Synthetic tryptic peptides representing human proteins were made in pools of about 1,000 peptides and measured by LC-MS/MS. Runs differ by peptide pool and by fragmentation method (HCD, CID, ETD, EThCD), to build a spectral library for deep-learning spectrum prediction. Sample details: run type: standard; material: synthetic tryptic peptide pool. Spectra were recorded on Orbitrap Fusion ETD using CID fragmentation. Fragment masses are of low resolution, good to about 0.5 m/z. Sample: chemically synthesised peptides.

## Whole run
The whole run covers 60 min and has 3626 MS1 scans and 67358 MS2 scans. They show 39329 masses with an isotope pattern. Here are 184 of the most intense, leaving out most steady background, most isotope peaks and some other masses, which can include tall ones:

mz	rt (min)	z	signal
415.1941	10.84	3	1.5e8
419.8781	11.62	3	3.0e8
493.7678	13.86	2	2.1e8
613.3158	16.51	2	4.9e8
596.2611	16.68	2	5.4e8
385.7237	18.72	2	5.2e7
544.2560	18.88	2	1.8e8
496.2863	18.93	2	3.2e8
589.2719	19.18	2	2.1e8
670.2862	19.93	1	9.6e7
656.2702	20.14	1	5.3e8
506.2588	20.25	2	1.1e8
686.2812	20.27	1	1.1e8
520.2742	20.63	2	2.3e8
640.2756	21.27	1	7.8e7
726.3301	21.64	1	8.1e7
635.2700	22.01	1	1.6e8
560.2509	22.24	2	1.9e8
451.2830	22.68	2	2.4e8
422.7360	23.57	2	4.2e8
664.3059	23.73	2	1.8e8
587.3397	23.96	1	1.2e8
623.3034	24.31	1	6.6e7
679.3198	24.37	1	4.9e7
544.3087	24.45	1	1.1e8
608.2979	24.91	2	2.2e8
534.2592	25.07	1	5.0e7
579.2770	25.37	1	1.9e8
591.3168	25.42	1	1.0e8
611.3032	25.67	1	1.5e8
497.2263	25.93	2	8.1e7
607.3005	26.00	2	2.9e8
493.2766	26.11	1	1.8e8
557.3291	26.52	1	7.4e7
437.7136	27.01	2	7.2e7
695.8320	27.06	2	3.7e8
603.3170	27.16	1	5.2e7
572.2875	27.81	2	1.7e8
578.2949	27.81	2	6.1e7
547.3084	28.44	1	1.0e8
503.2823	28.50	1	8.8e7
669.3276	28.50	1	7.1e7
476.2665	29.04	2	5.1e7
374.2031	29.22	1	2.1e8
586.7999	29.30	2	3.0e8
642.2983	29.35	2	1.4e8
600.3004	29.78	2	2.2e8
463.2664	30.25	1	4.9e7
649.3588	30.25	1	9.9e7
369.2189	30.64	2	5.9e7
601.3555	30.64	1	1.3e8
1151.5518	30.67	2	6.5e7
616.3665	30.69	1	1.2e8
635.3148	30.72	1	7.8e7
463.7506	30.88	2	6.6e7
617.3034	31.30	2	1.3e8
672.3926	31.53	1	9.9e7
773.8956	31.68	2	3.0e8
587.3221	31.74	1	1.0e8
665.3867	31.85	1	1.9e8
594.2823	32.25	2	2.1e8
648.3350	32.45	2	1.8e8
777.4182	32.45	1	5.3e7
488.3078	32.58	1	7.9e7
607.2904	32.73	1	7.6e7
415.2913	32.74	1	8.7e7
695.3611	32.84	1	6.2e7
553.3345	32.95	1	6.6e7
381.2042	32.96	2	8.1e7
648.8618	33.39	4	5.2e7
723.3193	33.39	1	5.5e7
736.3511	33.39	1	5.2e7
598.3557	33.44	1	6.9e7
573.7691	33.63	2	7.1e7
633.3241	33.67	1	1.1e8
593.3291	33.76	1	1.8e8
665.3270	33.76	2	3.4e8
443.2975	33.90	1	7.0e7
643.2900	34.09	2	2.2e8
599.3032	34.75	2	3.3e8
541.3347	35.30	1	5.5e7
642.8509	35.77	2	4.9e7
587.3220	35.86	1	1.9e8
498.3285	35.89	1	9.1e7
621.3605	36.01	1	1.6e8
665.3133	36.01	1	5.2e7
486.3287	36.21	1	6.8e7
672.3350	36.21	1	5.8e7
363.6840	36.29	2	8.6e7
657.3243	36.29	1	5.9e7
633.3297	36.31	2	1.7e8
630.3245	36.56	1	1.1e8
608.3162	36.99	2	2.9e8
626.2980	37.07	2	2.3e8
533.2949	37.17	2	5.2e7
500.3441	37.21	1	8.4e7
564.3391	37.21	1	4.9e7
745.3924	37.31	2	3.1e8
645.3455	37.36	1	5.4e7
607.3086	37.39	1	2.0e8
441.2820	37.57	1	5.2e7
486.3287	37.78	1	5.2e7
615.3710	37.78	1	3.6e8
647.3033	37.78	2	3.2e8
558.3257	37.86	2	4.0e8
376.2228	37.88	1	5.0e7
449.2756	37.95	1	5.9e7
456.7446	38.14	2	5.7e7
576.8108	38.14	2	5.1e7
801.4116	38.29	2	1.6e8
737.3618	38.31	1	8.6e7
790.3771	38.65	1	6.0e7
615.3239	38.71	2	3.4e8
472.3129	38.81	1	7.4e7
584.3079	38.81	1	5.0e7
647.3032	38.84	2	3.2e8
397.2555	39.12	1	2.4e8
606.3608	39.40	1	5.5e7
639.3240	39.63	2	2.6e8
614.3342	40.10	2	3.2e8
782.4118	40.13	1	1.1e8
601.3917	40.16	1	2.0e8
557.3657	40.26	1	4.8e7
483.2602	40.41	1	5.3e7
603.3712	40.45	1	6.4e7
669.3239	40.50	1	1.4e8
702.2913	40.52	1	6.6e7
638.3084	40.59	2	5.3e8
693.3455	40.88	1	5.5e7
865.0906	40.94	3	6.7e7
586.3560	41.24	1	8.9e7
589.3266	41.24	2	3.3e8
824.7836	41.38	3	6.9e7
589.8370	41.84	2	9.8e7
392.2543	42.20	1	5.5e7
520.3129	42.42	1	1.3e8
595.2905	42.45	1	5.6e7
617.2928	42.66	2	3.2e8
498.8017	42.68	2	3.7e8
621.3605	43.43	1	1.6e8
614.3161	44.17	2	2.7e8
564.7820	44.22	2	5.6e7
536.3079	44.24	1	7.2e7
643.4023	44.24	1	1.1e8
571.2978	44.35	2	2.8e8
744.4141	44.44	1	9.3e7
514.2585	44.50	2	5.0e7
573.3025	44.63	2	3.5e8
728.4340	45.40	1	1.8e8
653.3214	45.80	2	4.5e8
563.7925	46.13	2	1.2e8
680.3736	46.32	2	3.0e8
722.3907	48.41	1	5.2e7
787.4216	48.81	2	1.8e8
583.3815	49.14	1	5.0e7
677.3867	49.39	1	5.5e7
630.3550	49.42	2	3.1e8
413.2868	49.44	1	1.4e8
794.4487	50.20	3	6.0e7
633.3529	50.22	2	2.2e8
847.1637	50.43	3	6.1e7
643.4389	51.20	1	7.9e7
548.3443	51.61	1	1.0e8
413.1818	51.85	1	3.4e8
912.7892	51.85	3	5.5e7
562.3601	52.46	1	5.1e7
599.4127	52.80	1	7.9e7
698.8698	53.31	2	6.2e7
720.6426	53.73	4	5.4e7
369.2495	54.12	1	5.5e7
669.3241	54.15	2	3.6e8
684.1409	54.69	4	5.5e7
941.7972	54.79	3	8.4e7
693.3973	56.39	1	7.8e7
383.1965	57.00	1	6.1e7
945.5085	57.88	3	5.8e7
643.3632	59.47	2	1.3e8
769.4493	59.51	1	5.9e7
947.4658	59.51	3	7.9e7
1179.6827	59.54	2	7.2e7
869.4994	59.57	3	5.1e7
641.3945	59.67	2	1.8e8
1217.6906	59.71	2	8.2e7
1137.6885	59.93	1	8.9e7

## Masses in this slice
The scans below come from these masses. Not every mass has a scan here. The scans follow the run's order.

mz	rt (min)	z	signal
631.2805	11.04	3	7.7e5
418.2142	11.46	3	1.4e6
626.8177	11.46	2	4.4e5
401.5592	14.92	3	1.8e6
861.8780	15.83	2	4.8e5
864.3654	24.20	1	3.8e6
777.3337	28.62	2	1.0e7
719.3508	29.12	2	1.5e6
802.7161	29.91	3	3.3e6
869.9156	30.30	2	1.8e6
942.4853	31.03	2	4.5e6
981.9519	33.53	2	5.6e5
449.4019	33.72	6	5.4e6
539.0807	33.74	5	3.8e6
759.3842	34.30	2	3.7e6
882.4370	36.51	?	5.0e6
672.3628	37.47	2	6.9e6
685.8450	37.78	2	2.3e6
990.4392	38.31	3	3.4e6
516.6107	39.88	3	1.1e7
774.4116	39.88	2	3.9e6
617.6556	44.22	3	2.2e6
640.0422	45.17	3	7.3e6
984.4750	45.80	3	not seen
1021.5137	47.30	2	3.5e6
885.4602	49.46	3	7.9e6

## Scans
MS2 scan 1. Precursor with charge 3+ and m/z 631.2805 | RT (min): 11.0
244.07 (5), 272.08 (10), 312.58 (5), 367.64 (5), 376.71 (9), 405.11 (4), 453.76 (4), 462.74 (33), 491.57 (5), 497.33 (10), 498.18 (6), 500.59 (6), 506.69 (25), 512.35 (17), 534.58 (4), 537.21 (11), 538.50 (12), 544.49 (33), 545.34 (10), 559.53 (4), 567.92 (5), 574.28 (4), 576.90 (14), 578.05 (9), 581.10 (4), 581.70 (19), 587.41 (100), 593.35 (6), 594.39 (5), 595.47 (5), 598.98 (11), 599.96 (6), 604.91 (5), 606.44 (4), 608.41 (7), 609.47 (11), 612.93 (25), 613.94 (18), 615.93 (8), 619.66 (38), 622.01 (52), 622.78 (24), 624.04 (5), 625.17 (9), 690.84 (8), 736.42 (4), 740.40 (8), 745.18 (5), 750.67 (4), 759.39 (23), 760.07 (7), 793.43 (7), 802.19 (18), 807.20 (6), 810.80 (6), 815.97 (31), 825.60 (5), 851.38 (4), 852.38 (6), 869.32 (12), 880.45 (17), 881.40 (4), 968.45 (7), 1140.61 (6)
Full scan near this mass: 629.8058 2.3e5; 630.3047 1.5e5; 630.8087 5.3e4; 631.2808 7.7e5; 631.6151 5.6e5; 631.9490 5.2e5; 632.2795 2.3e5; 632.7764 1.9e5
Match: RDQHSQGDVENNHIEN
Posterior probability: 0.99
Peak assignments:
272.08	b2
312.58	b5^2
376.71	b6^2
405.11	b7^2
462.74	b8^2
506.69	b13^3
512.35	y4 or b9^2
537.21	b4
544.49	b14^3
576.90	b10^2
587.41	b15^3
690.84	b12^2
740.40	y6
759.39	b13^2
810.80	y14^2
815.97	b14^2
851.38	y7-H2O
852.38	y7-NH3
869.32	y7
880.45	b15^2
968.45	y8
1140.61	y10

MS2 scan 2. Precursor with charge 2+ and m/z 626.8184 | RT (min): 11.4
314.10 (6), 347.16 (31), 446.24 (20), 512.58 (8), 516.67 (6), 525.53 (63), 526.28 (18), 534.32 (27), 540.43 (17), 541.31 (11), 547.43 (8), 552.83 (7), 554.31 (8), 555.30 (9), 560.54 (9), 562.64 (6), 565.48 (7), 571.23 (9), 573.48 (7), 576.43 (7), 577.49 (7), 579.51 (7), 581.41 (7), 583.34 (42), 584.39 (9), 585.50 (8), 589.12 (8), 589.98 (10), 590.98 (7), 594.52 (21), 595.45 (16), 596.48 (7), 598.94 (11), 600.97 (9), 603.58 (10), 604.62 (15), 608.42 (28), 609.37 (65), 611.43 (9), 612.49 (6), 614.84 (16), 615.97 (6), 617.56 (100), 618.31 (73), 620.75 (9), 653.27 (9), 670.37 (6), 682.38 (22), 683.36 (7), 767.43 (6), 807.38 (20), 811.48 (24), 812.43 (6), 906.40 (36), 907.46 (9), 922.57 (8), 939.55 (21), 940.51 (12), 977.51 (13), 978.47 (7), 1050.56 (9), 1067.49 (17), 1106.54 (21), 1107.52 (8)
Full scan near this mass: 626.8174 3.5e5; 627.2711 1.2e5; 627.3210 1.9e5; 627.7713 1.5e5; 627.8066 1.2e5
Match: GQQQEVHVAEK
Posterior probability: 0.99
Peak assignments:
314.10	b3
347.16	y3
446.24	y4
525.53	y9-H2O^2
534.32	y9^2
571.23	b5
583.34	y5
584.39	y5+i
617.56	p-H2O^2
653.27	b6-NH3
670.37	b6
682.38	y6
683.36	y6+i
807.38	b7
811.48	y7
812.43	y7+i
906.40	b8
907.46	b8+i
939.55	y8
940.51	y8+i
977.51	b9
978.47	b9+i
1050.56	y9-NH3
1067.49	y9
1106.54	b10
1107.52	b10+i

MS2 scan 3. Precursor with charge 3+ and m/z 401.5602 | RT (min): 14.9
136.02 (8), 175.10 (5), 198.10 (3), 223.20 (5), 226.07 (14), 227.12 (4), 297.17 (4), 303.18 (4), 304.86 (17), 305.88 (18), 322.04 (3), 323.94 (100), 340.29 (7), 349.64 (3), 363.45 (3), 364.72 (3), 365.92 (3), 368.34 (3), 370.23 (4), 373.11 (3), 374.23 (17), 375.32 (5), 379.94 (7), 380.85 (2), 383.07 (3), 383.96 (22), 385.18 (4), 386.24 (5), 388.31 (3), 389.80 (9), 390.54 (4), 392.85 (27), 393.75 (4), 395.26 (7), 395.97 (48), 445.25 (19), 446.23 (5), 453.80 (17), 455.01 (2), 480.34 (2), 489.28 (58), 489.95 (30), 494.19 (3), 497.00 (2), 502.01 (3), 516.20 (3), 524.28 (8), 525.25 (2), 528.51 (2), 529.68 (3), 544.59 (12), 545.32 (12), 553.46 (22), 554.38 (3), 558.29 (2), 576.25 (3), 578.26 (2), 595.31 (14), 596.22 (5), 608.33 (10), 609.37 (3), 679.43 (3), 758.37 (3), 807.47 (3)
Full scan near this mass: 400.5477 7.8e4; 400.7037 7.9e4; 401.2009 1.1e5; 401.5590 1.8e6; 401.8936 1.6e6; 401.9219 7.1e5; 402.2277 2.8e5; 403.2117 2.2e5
Match: PQAVGAAYAAKR
Posterior probability: 0.99
Peak assignments:
136.02	imm(Y)
175.10	y1
198.10	a2
226.07	b2
297.17	b3
303.18	y2
304.86	y5^2
340.29	y6^2
374.23	y3
375.32	y3+i
445.25	y4
446.23	y4+i
453.80	y9^2
489.28	y10^2
524.28	b6
525.25	b6+i
553.46	y11^2
595.31	b7
596.22	b7+i
608.33	y5
609.37	y5+i
679.43	y6
758.37	b8
807.47	y8

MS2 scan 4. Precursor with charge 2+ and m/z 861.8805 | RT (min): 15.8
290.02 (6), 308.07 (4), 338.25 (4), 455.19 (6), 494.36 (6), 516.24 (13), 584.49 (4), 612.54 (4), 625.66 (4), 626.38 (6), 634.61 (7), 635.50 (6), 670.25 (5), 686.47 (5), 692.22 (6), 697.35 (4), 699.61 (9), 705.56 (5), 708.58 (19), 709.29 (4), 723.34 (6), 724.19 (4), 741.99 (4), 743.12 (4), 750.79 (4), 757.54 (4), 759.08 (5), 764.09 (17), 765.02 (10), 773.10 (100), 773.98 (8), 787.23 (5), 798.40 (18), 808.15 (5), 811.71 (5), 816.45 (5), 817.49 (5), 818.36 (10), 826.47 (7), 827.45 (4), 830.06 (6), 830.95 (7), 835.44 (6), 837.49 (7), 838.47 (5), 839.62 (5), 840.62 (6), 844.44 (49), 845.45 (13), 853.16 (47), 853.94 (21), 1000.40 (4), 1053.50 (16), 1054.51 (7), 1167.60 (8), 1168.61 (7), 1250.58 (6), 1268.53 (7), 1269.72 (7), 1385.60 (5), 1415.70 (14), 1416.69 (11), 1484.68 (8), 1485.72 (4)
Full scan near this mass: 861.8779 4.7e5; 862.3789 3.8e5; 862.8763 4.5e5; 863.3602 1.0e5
Match: THVRTQNSENTFEC(cam)
Posterior probability: 0.99
Peak assignments:
290.02	y2-H2O
308.07	y2
338.25	b3
455.19	y3
494.36	b4
670.25	y5
699.61	b12-H2O^2
705.56	b6-H2O
708.58	b12^2
723.34	b6
764.09	b13-H2O^2
773.10	b13^2
837.49	b7
853.16	p-H2O^2
1000.40	y8
1053.50	b9
1054.51	b9+i
1167.60	b10
1168.61	b10+i
1250.58	b11-H2O
1268.53	b11
1385.60	y11
1415.70	b12
1416.69	b12+i
1484.68	y12
1485.72	y12+i

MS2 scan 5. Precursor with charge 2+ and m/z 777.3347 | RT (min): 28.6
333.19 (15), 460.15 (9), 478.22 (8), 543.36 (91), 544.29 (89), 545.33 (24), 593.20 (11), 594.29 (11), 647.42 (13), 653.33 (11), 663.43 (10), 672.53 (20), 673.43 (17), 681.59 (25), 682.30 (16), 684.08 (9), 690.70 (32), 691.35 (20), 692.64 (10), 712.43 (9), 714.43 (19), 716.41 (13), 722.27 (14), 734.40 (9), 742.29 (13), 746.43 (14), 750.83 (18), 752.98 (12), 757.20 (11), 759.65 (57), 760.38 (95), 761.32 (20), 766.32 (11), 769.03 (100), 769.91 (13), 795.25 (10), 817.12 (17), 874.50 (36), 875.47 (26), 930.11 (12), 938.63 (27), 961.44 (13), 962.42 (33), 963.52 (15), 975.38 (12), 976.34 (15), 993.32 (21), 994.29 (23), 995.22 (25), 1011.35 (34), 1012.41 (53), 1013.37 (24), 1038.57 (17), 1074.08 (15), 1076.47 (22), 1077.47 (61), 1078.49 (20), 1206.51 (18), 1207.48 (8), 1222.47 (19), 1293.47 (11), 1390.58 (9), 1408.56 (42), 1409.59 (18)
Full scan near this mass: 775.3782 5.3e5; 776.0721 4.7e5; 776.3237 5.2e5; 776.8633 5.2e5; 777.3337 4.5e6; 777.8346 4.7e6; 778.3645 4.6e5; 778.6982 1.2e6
Match: SSSSEDSDSEPLWK
Posterior probability: 0.99
Peak assignments:
333.19	y2
460.15	b5-H2O
478.22	b5
543.36	y4
593.20	b6
672.53	y5
690.70	y12^2
795.25	b8
874.50	y7
875.47	y7+i
961.44	y8
993.32	b10-H2O
1011.35	b10
1076.47	y9

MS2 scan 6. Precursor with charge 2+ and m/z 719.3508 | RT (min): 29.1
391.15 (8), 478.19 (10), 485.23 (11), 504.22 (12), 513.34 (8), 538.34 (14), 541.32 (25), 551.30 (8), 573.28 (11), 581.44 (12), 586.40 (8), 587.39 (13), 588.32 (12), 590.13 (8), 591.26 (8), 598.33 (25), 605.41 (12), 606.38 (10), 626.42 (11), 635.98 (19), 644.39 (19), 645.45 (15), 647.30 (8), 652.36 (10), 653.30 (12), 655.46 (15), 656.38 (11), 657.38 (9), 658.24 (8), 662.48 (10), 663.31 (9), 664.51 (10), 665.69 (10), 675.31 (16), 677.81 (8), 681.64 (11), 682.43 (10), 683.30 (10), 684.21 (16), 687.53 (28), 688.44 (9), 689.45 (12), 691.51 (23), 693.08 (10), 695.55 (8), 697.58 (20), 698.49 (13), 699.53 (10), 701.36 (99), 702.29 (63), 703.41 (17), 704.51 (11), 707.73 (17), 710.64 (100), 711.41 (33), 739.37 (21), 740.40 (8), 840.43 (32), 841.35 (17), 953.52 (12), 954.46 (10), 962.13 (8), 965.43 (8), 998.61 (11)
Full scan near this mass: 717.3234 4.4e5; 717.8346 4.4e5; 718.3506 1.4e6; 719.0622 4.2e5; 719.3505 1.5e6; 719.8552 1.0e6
Match: IENQLTSNFESR
Posterior probability: 0.99
Peak assignments:
391.15	y3
485.23	b4
538.34	y4
581.44	b5-NH3
598.33	b5
652.36	y5
710.64	p-H2O^2
739.37	y6
740.40	y6+i
840.43	y7
841.35	y7+i
953.52	y8

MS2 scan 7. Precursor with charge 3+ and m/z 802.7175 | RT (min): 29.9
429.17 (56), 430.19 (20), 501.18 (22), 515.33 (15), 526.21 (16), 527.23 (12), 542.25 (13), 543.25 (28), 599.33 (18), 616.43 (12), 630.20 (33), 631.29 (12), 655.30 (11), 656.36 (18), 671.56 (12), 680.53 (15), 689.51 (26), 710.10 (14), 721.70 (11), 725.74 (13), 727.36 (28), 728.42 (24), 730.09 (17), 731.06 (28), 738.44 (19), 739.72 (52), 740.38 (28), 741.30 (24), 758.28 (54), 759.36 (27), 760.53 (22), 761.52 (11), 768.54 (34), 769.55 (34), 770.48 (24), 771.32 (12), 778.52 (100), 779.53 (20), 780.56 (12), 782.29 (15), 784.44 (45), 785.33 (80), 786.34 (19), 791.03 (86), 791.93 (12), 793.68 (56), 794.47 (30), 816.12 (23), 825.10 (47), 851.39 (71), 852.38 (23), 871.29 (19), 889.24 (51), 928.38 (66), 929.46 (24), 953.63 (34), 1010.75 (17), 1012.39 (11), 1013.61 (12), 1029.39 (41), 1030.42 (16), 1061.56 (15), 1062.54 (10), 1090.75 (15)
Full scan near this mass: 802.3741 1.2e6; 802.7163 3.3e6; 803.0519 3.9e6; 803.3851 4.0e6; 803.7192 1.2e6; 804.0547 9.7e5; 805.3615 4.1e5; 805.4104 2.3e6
Match: ISHTSPDIPLSTQTGIQENC(cam)AH
Posterior probability: 0.99
Peak assignments:
501.18	y4
515.33	y9^2
526.21	b5
616.43	b12-H2O^2
630.20	y5
631.29	y5+i
689.51	b13^2
739.72	b14^2
758.28	y6
759.36	y6+i
768.54	b15^2
778.52	y14^2
825.10	b16^2
851.39	b8
852.38	b8+i
871.29	y7
889.24	b17^2
928.38	y8
929.46	y8+i
953.63	b18^2
1010.75	b19^2
1012.39	y9-NH3
1029.39	y9
1030.42	y9+i
1061.56	b10
1062.54	b10+i
1090.75	b20^2

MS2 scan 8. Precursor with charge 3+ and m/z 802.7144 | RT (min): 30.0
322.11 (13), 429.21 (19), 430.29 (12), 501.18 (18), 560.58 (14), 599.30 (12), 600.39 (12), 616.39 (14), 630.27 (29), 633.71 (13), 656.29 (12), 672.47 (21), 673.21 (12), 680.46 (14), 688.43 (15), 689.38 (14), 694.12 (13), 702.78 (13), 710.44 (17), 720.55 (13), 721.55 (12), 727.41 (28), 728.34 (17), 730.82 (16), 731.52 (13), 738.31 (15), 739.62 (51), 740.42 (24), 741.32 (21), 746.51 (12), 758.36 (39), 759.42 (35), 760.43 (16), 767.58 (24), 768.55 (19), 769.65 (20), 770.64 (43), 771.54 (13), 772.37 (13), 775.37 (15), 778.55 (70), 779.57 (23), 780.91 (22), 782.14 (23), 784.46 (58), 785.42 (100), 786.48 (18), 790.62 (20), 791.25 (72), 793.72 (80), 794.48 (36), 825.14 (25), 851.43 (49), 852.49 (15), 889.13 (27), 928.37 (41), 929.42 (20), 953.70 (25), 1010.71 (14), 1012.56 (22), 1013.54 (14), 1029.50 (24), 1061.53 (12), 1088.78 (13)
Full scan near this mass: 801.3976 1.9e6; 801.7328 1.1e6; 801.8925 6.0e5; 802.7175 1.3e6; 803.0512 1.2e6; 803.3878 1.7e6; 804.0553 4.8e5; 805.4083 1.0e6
The same precursor as scan 7 and at about the same time. Shared peaks include that scan's b18^2, b19^2, y4, y5, y6, y8, y9 and y14^2.
Match: ISHTSPDIPLSTQTGIQENC(cam)AH
Posterior probability: 0.90
Peak assignments:
501.18	y4
616.39	b12-H2O^2
630.27	y5
738.31	b7
739.62	b14^2
758.36	y6
778.55	y14^2
825.14	b16^2
851.43	b8
852.49	b8+i
889.13	b17^2
928.37	y8
929.42	y8+i
953.70	b18^2
1010.71	b19^2
1029.50	y9
1061.53	b10

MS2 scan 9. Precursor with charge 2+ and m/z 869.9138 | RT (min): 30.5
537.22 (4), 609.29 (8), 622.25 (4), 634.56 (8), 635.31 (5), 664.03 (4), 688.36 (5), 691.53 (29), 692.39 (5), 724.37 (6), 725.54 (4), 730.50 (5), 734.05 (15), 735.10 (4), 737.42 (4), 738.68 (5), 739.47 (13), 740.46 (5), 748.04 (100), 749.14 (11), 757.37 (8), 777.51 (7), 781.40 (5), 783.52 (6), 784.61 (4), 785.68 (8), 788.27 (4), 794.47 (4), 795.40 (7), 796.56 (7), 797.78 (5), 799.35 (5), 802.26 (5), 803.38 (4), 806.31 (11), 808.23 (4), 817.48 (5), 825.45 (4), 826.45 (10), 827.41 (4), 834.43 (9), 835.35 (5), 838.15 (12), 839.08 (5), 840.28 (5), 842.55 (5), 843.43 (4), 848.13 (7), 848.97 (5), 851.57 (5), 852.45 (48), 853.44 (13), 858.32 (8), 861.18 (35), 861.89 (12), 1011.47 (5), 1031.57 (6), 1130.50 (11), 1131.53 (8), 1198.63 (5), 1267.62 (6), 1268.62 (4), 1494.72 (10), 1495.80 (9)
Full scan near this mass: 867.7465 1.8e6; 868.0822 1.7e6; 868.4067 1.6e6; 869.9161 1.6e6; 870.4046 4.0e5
Match: APGHYEFTQVHNLPE
Posterior probability: 0.99
Peak assignments:
609.29	y5
691.53	b12^2 or y6-NH3
748.04	b13^2
757.37	y12^2
802.26	b7
834.43	y14^2
861.18	p-H2O^2
861.89	p-NH3^2
1031.57	b9
1130.50	b10
1131.53	b10+i
1267.62	b11
1268.62	b11+i
1494.72	b13
1495.80	b13+i

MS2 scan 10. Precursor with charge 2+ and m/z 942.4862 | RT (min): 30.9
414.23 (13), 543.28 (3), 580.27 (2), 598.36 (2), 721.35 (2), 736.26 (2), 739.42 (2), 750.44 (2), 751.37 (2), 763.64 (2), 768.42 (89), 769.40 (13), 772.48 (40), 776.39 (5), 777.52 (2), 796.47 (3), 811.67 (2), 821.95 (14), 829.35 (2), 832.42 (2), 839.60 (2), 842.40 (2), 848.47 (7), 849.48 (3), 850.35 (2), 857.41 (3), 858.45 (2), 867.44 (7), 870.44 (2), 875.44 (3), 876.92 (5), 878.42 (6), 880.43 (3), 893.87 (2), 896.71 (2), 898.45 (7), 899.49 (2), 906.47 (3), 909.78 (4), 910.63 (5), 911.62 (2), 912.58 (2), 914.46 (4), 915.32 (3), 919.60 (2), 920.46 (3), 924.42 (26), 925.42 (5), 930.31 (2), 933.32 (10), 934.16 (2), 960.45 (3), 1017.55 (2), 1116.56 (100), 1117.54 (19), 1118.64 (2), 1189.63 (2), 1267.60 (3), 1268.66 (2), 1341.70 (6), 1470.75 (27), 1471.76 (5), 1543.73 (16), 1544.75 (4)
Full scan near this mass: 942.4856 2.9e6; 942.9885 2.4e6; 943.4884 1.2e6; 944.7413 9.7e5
Match: AAVVPQEHQGVPQEPQGL
Posterior probability: 0.99
Peak assignments:
414.23	y4
543.28	y5
750.44	y7-H2O
768.42	y7
769.40	y7+i
772.48	y14^2
821.95	y15^2
832.42	b8
867.44	y8
906.47	y9-H2O
924.42	y9
925.42	y9+i
933.32	p-H2O^2
960.45	b9
1017.55	b10
1116.56	b11
1117.54	b11+i
1189.63	y11
1341.70	b13
1470.75	b14
1471.76	b14+i
1543.73	y14
1544.75	y14+i

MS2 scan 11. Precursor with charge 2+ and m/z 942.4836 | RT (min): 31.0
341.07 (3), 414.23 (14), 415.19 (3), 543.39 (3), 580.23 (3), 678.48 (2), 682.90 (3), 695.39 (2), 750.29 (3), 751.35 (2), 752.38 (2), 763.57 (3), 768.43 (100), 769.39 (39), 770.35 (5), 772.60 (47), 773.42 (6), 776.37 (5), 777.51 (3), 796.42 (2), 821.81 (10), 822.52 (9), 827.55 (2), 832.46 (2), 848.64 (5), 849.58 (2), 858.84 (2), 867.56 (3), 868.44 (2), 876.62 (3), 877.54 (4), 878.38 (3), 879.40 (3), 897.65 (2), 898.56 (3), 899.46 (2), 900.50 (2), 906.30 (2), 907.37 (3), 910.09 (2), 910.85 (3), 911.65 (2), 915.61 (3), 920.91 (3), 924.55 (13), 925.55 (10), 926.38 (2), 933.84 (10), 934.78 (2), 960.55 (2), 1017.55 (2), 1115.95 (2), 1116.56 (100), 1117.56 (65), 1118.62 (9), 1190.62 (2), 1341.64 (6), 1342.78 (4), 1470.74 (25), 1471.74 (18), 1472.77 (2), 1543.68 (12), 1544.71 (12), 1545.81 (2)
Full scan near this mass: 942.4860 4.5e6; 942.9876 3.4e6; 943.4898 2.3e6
The same precursor as scan 10 and at about the same time. Shared peaks include that scan's y4, y5, y7, y8, y9, y14, y14^2 and y15^2.
Match: AAVVPQEHQGVPQEPQGL
Posterior probability: 0.99
Peak assignments:
341.07	b4
414.23	y4
415.19	y4+i
543.39	y5
695.39	b7
750.29	y7-H2O
768.43	y7
769.39	y7+i
772.60	y14^2
821.81	y15^2
832.46	b8
867.56	y8
868.44	y8+i
924.55	y9
925.55	y9+i
960.55	b9
1017.55	b10
1116.56	b11
1117.56	b11+i
1341.64	b13
1342.78	b13+i
1470.74	b14
1471.74	b14+i
1543.68	y14
1544.71	y14+i

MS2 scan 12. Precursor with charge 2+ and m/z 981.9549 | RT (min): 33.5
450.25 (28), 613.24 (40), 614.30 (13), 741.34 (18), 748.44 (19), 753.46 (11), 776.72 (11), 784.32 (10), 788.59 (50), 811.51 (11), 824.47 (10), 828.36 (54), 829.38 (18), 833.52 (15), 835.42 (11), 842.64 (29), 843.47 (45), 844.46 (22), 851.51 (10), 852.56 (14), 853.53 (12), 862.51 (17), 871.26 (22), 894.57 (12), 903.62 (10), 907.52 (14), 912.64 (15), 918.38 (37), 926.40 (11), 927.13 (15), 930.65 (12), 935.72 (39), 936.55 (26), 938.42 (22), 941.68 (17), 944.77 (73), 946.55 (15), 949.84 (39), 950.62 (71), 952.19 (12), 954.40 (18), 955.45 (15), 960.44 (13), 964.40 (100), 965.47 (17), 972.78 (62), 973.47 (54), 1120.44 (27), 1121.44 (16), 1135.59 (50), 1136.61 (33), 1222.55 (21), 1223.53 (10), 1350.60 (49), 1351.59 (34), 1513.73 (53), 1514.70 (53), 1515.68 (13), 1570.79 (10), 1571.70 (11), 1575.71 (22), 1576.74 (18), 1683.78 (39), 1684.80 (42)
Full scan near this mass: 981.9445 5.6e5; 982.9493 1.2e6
Match: GTTGAPKMVEYSQYGLGM(ox)G
Posterior probability: 0.99
Peak assignments:
450.25	y5
613.24	y6
614.30	y6+i
741.34	y7
788.59	y14^2
828.36	y8
829.38	y8+i
842.64	b16^2
843.47	b9
844.46	b9+i
852.56	y16^2
954.40	b10-H2O
972.78	p-H2O^2
1120.44	y10
1121.44	y10+i
1135.59	b11
1136.61	b11+i
1222.55	b12
1223.53	b12+i
1350.60	y12
1351.59	y12+i
1513.73	b14
1514.70	b14+i
1570.79	b15
1571.70	b15+i
1575.71	y14
1576.74	y14+i
1683.78	b16
1684.80	b16+i

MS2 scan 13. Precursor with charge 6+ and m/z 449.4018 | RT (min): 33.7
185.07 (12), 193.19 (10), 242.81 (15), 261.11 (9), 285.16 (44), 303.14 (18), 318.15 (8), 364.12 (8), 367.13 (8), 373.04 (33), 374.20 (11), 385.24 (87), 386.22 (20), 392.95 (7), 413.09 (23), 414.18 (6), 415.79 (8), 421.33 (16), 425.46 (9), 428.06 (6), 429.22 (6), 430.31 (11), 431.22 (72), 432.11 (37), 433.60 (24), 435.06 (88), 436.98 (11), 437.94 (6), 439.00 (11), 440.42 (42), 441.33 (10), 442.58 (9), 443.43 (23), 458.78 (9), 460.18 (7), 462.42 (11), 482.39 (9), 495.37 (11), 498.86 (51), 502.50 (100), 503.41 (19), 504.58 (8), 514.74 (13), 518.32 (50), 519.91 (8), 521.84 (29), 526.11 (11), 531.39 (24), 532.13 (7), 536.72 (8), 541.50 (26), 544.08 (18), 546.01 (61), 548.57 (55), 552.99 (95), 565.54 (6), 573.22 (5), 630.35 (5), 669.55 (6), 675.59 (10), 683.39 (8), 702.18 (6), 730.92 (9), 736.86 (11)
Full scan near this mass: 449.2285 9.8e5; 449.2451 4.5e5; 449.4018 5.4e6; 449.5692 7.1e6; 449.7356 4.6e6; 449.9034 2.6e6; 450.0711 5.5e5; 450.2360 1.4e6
Match: SPTFHLGDAAHLQAEIHTGSHVPLR
Posterior probability: 0.95
Peak assignments:
185.07	b2
242.81	y4^2
385.24	y3
386.22	y3+i
502.50	y9^2
683.39	b6

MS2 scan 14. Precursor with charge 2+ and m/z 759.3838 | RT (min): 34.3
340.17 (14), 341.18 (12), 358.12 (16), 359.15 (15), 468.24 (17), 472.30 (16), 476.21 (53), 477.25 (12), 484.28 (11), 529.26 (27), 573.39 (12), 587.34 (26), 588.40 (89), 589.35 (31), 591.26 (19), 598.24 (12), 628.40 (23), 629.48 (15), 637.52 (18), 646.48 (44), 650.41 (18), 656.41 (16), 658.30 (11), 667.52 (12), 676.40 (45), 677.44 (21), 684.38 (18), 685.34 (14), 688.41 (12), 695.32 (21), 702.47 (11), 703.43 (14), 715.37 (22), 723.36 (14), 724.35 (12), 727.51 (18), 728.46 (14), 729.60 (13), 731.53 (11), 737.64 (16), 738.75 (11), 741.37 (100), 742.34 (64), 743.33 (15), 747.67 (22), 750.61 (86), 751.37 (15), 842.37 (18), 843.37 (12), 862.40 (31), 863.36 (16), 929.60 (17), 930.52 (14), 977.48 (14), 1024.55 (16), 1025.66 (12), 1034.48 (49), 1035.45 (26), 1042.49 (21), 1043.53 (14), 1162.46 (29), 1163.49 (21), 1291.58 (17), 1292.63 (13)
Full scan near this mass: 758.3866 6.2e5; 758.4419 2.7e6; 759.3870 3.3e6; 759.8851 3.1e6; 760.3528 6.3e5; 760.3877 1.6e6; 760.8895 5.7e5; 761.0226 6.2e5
Match: LLEQGDWSLSQNK
Posterior probability: 0.99
Peak assignments:
476.21	y4
477.25	y4+i
484.28	b4
589.35	y5
646.48	y11^2
656.41	b6
658.30	y6-H2O
676.40	y6
677.44	y6+i
750.61	p-H2O^2
842.37	b7
843.37	b7+i
862.40	y7
863.36	y7+i
977.48	y8
1024.55	b9-H2O
1025.66	b9-H2O+i
1034.48	y9
1035.45	y9+i
1042.49	b9
1043.53	b9+i
1162.46	y10
1163.49	y10+i
1291.58	y11
1292.63	y11+i

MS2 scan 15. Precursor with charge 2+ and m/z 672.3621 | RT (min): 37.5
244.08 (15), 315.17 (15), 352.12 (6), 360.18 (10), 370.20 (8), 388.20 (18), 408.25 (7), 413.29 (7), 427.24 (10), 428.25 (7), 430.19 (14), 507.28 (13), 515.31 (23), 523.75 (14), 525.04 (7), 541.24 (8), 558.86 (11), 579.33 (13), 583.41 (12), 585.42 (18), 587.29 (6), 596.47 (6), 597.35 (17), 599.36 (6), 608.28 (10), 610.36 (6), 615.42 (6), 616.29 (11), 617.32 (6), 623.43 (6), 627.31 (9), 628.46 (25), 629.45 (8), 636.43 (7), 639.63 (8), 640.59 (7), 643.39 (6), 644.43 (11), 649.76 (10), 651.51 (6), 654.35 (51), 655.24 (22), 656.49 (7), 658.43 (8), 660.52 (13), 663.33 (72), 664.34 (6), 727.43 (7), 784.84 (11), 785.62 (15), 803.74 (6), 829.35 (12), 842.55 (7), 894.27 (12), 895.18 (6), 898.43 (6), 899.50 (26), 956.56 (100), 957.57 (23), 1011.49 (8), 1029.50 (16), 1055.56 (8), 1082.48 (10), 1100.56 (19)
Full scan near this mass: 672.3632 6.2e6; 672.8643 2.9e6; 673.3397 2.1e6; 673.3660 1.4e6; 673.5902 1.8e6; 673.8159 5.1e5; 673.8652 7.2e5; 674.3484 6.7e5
Match: SSGGVGGDVLSLAPK
Posterior probability: 0.99
Peak assignments:
244.08	y2
315.17	y3
360.18	a5
370.20	b5-H2O
388.20	b5
427.24	b6-H2O
515.31	y5
585.42	y13^2
610.36	y6-H2O
628.46	y6
629.45	y6+i
663.33	p-H2O^2
727.43	y7
829.35	b10
842.55	y8
898.43	b11-H2O
899.50	y9
956.56	y10
957.57	y10+i
1011.49	b12-H2O
1029.50	b12
1055.56	y11
1082.48	b13-H2O
1100.56	b13

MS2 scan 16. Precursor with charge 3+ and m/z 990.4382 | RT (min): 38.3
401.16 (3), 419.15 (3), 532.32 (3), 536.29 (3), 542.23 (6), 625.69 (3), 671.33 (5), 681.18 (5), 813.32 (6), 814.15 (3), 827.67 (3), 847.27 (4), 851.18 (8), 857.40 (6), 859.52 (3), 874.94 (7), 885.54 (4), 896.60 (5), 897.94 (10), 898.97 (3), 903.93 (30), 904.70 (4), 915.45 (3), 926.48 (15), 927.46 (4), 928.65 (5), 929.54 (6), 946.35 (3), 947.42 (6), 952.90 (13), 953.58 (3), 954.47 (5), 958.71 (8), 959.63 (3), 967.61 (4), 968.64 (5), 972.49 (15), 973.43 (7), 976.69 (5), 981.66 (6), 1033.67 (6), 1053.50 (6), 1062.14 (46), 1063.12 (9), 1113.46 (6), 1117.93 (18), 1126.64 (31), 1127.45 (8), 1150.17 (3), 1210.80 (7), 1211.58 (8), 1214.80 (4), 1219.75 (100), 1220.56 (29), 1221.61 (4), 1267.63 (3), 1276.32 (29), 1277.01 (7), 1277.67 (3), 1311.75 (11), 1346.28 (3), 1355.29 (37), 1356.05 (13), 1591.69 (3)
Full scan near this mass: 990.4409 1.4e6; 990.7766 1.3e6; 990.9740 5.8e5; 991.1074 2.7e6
Match: IFSAIWEGNC(cam)HFEQHQGQEEGYFR
Posterior probability: 0.99
Peak assignments:
419.15	b4
532.32	b5
542.23	y4
671.33	y5
896.60	y14^2
897.94	y22-H2O^3
903.93	y22^3
926.48	b23-H2O^3
952.90	y23^3
976.69	y15^2
1033.67	y16^2
1062.14	y17^2
1113.46	y9
1117.93	y18-NH3^2 or y18-H2O^2
1126.64	y18^2
1150.17	b19^2
1214.80	b20^2
1219.75	y19^2
1276.32	y20^2
1311.75	y21^2
1355.29	y22^2
1591.69	b13

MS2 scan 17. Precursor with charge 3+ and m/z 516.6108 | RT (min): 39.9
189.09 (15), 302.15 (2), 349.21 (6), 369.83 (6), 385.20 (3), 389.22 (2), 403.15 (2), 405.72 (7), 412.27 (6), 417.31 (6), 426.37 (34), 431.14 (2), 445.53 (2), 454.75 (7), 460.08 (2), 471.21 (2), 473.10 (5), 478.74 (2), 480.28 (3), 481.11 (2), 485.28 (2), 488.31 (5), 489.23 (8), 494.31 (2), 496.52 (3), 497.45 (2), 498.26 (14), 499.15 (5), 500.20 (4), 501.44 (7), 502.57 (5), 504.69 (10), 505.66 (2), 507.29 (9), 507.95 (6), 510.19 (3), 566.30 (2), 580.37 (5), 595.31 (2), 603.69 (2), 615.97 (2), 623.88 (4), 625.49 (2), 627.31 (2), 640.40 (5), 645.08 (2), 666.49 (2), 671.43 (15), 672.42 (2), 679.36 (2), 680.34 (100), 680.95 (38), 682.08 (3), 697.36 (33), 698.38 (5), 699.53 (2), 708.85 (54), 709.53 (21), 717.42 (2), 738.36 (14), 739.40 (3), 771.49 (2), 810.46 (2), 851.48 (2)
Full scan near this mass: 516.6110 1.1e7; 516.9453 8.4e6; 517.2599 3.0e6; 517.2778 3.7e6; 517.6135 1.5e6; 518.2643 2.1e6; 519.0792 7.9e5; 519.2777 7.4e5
Match: LHTASDLLGNHSLGL
Posterior probability: 0.99
Peak assignments:
189.09	y2
349.21	y7^2
369.83	b7^2
405.72	y8^2
426.37	b8^2
454.75	b9^2
510.19	b5
580.37	b11^2
623.88	b12^2
671.43	b13-H2O^2
680.34	b13^2
697.36	y7
698.38	y7+i
708.85	b14^2
738.36	b7
739.40	b7+i
851.48	b8

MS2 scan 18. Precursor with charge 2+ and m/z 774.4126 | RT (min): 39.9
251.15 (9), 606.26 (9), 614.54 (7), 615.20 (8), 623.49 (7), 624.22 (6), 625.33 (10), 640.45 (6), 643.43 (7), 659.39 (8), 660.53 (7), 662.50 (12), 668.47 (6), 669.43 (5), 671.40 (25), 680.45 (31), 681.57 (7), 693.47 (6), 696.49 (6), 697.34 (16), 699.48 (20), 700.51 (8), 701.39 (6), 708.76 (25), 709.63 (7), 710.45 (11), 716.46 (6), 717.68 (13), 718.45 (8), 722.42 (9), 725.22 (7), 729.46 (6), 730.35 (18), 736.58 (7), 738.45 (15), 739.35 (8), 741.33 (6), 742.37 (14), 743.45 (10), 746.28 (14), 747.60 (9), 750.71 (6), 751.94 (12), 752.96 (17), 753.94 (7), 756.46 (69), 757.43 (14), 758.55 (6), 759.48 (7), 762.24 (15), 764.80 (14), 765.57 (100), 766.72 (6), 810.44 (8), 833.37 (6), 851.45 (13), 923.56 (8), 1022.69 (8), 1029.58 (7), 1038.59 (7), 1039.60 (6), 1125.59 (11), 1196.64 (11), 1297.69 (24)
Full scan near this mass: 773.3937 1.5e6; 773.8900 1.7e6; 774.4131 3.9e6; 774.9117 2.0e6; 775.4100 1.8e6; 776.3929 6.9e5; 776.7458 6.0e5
The same neutral mass as scan 17, in a different charge state and at about the same time. Recurring here: scan 17's b7, b8, b13^2 and y7.
Match: LHTASDLLGNHSLGL
Posterior probability: 0.99
Peak assignments:
251.15	b2
625.33	b6
640.45	y6
680.45	b13^2
697.34	y7
738.45	b7
739.35	b7+i
765.57	p-H2O^2
810.44	y8
833.37	b8-H2O
851.45	b8
923.56	y9
1038.59	y10
1125.59	y11
1196.64	y12
1297.69	y13

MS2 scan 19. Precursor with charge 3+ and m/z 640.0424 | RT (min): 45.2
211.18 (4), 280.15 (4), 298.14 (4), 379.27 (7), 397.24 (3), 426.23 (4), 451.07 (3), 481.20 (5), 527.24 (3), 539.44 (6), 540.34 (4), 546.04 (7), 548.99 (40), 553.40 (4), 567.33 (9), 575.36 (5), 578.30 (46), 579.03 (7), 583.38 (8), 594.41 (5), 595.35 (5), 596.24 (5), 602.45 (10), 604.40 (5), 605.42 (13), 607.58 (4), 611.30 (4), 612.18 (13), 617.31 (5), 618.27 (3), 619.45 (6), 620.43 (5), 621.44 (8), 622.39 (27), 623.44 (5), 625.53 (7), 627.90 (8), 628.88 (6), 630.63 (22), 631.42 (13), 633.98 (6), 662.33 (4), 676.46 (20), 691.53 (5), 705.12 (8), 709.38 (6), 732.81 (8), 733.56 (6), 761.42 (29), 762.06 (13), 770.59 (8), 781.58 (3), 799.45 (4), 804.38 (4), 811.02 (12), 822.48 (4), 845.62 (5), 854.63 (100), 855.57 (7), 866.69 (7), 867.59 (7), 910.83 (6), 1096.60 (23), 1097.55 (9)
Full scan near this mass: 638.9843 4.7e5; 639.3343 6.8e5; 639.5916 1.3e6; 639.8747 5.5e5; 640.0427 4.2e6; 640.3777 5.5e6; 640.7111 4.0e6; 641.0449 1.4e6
Match: PISVGLAAIPVTHSLSLSR
Posterior probability: 0.99
Peak assignments:
211.18	b2
280.15	b3-H2O
298.14	b3
379.27	b4-H2O
397.24	b4
548.99	y10^2
567.33	b6
575.36	y5
605.42	y11^2
662.33	y6
676.46	y13^2
709.38	b8
761.42	y15^2
799.45	y7
811.02	y16^2
822.48	b9
854.63	y17^2
1096.60	y10
1097.55	y10+i

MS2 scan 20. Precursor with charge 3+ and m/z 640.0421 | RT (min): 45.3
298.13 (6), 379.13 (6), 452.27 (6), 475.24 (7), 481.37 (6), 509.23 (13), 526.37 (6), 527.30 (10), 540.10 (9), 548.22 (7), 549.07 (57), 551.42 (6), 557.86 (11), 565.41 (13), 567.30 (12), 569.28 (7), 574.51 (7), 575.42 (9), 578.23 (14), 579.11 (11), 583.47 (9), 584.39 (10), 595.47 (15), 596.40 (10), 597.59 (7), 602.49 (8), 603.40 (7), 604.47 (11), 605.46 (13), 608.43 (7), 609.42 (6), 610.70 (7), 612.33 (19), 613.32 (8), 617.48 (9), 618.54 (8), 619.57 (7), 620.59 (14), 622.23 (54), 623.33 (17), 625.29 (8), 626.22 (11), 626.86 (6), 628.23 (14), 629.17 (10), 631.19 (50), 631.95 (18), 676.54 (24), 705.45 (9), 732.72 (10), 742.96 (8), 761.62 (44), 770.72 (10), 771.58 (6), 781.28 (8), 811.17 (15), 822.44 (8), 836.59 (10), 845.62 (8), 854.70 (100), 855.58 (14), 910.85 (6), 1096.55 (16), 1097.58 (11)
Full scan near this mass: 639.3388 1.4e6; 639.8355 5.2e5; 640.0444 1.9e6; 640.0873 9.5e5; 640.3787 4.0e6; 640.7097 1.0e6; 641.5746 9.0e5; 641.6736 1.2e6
Same precursor as scan 19 and at about the same time. Shared peaks include that scan's y5, y10, y10^2, y11^2, y13^2, y15^2, y16^2 and y17^2.
Match: PISVGLAAIPVTHSLSLSR
Posterior probability: 0.99
Peak assignments:
298.13	b3
549.07	y10^2
551.42	b12-H2O^2
567.30	b6
575.42	y5
605.46	y11^2
676.54	y13^2
761.62	y15^2
811.17	y16^2
822.44	b9
854.70	y17^2
1096.55	y10
1097.58	y10+i

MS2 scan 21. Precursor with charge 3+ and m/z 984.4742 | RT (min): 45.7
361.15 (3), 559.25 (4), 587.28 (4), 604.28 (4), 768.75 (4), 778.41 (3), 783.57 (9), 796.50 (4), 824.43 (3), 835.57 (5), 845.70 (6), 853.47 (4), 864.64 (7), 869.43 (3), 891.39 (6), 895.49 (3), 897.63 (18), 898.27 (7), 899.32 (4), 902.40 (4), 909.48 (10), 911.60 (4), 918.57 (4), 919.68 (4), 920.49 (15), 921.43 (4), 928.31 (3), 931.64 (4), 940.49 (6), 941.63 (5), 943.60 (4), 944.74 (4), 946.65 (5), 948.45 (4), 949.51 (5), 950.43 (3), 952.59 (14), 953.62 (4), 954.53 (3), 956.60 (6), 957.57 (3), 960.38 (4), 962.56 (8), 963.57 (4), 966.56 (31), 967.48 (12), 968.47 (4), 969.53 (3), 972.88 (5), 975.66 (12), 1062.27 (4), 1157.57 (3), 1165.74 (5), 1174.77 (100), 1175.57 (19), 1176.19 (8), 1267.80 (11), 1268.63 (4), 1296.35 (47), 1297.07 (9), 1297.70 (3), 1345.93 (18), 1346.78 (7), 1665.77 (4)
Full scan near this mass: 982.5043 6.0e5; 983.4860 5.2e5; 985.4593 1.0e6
Match: NFVGWPQFSSHQPNPAHWALSTWEK
Posterior probability: 0.90
Peak assignments:
361.15	b3
587.28	b5-NH3
604.28	b5
783.57	y20^3
897.63	y23^3 or b16^2
966.56	b17^2
1062.27	y18^2
1157.57	y9
1174.77	y20^2
1267.80	y21^2
1296.35	y22^2
1345.93	y23^2

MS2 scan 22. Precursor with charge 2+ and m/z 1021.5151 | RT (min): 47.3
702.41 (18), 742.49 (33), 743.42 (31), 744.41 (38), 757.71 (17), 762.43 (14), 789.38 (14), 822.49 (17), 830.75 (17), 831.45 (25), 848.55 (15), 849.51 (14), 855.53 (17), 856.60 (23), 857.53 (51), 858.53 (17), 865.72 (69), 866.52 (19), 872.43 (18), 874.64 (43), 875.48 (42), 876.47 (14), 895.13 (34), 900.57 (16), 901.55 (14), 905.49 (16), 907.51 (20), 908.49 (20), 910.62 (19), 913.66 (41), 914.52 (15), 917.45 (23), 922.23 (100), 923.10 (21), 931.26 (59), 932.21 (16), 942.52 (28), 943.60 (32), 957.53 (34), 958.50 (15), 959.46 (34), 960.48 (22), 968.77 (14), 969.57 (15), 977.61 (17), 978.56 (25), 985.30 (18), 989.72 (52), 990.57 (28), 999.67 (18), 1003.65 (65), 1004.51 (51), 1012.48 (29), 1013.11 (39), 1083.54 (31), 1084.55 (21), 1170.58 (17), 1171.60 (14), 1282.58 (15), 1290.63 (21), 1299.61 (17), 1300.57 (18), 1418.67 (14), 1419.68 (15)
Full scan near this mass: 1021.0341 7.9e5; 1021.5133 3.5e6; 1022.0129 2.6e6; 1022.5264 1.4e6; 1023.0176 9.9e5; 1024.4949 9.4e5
Match: QILMEEKSPSFQLESLY
Posterior probability: 0.99
Peak assignments:
744.41	b6
855.53	b7-NH3
872.43	b7
874.64	b15^2
942.52	b8-NH3
957.53	y16^2
959.46	b8
960.48	b8+i
1012.48	p-H2O^2
1083.54	y9
1084.55	y9+i
1170.58	y10
1171.60	y10+i
1290.63	b11
1418.67	b12
1419.68	b12+i

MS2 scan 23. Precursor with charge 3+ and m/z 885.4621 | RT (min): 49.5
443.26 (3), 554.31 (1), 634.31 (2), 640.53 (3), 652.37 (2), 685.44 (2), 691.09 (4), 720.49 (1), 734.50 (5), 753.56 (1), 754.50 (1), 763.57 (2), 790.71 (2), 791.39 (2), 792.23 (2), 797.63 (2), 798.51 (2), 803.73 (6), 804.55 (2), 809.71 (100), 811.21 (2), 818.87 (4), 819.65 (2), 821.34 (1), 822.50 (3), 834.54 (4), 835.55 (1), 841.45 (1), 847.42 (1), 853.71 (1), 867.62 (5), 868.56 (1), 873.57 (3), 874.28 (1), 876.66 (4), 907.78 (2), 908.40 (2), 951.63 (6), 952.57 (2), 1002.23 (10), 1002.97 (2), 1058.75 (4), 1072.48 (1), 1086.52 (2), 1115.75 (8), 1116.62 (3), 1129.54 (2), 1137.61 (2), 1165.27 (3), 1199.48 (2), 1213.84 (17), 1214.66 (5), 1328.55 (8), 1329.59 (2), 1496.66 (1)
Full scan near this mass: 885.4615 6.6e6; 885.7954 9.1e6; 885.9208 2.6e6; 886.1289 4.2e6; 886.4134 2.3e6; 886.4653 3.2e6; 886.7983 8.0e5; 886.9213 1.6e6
Match: DLPVNLTSFSLSTPSPLETNHSLGK
Posterior probability: 0.99
Peak assignments:
443.26	y8^2
640.53	y12^2
691.09	y13^2
734.50	y14^2
809.71	y23^3
822.50	b8-H2O
834.54	y16^2
876.66	b17-H2O^2
951.63	y18^2
1002.23	y19^2
1058.75	y20^2
1115.75	y21^2
1165.27	y22^2
1213.84	y23^2

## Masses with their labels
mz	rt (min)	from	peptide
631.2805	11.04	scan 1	RDQHSQGDVENNHIEN
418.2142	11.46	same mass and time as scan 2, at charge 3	GQQQEVHVAEK
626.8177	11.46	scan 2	GQQQEVHVAEK
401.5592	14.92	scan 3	PQAVGAAYAAKR
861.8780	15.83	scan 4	THVRTQNSENTFEC(cam)
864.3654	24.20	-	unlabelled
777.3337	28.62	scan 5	SSSSEDSDSEPLWK
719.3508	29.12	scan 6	IENQLTSNFESR
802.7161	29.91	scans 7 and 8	ISHTSPDIPLSTQTGIQENC(cam)AH
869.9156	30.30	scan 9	APGHYEFTQVHNLPE
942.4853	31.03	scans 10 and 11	AAVVPQEHQGVPQEPQGL
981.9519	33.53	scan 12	GTTGAPKMVEYSQYGLGM(ox)G
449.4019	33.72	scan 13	SPTFHLGDAAHLQAEIHTGSHVPLR
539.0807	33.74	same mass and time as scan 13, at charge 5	SPTFHLGDAAHLQAEIHTGSHVPLR
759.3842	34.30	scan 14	LLEQGDWSLSQNK
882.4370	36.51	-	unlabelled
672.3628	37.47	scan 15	SSGGVGGDVLSLAPK
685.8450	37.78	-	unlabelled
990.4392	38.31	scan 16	IFSAIWEGNC(cam)HFEQHQGQEEGYFR
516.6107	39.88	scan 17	LHTASDLLGNHSLGL
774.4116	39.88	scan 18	LHTASDLLGNHSLGL
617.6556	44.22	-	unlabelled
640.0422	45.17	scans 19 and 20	PISVGLAAIPVTHSLSLSR
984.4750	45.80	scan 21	NFVGWPQFSSHQPNPAHWALSTWEK
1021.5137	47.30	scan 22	QILMEEKSPSFQLESLY
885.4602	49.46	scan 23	DLPVNLTSFSLSTPSPLETNHSLGK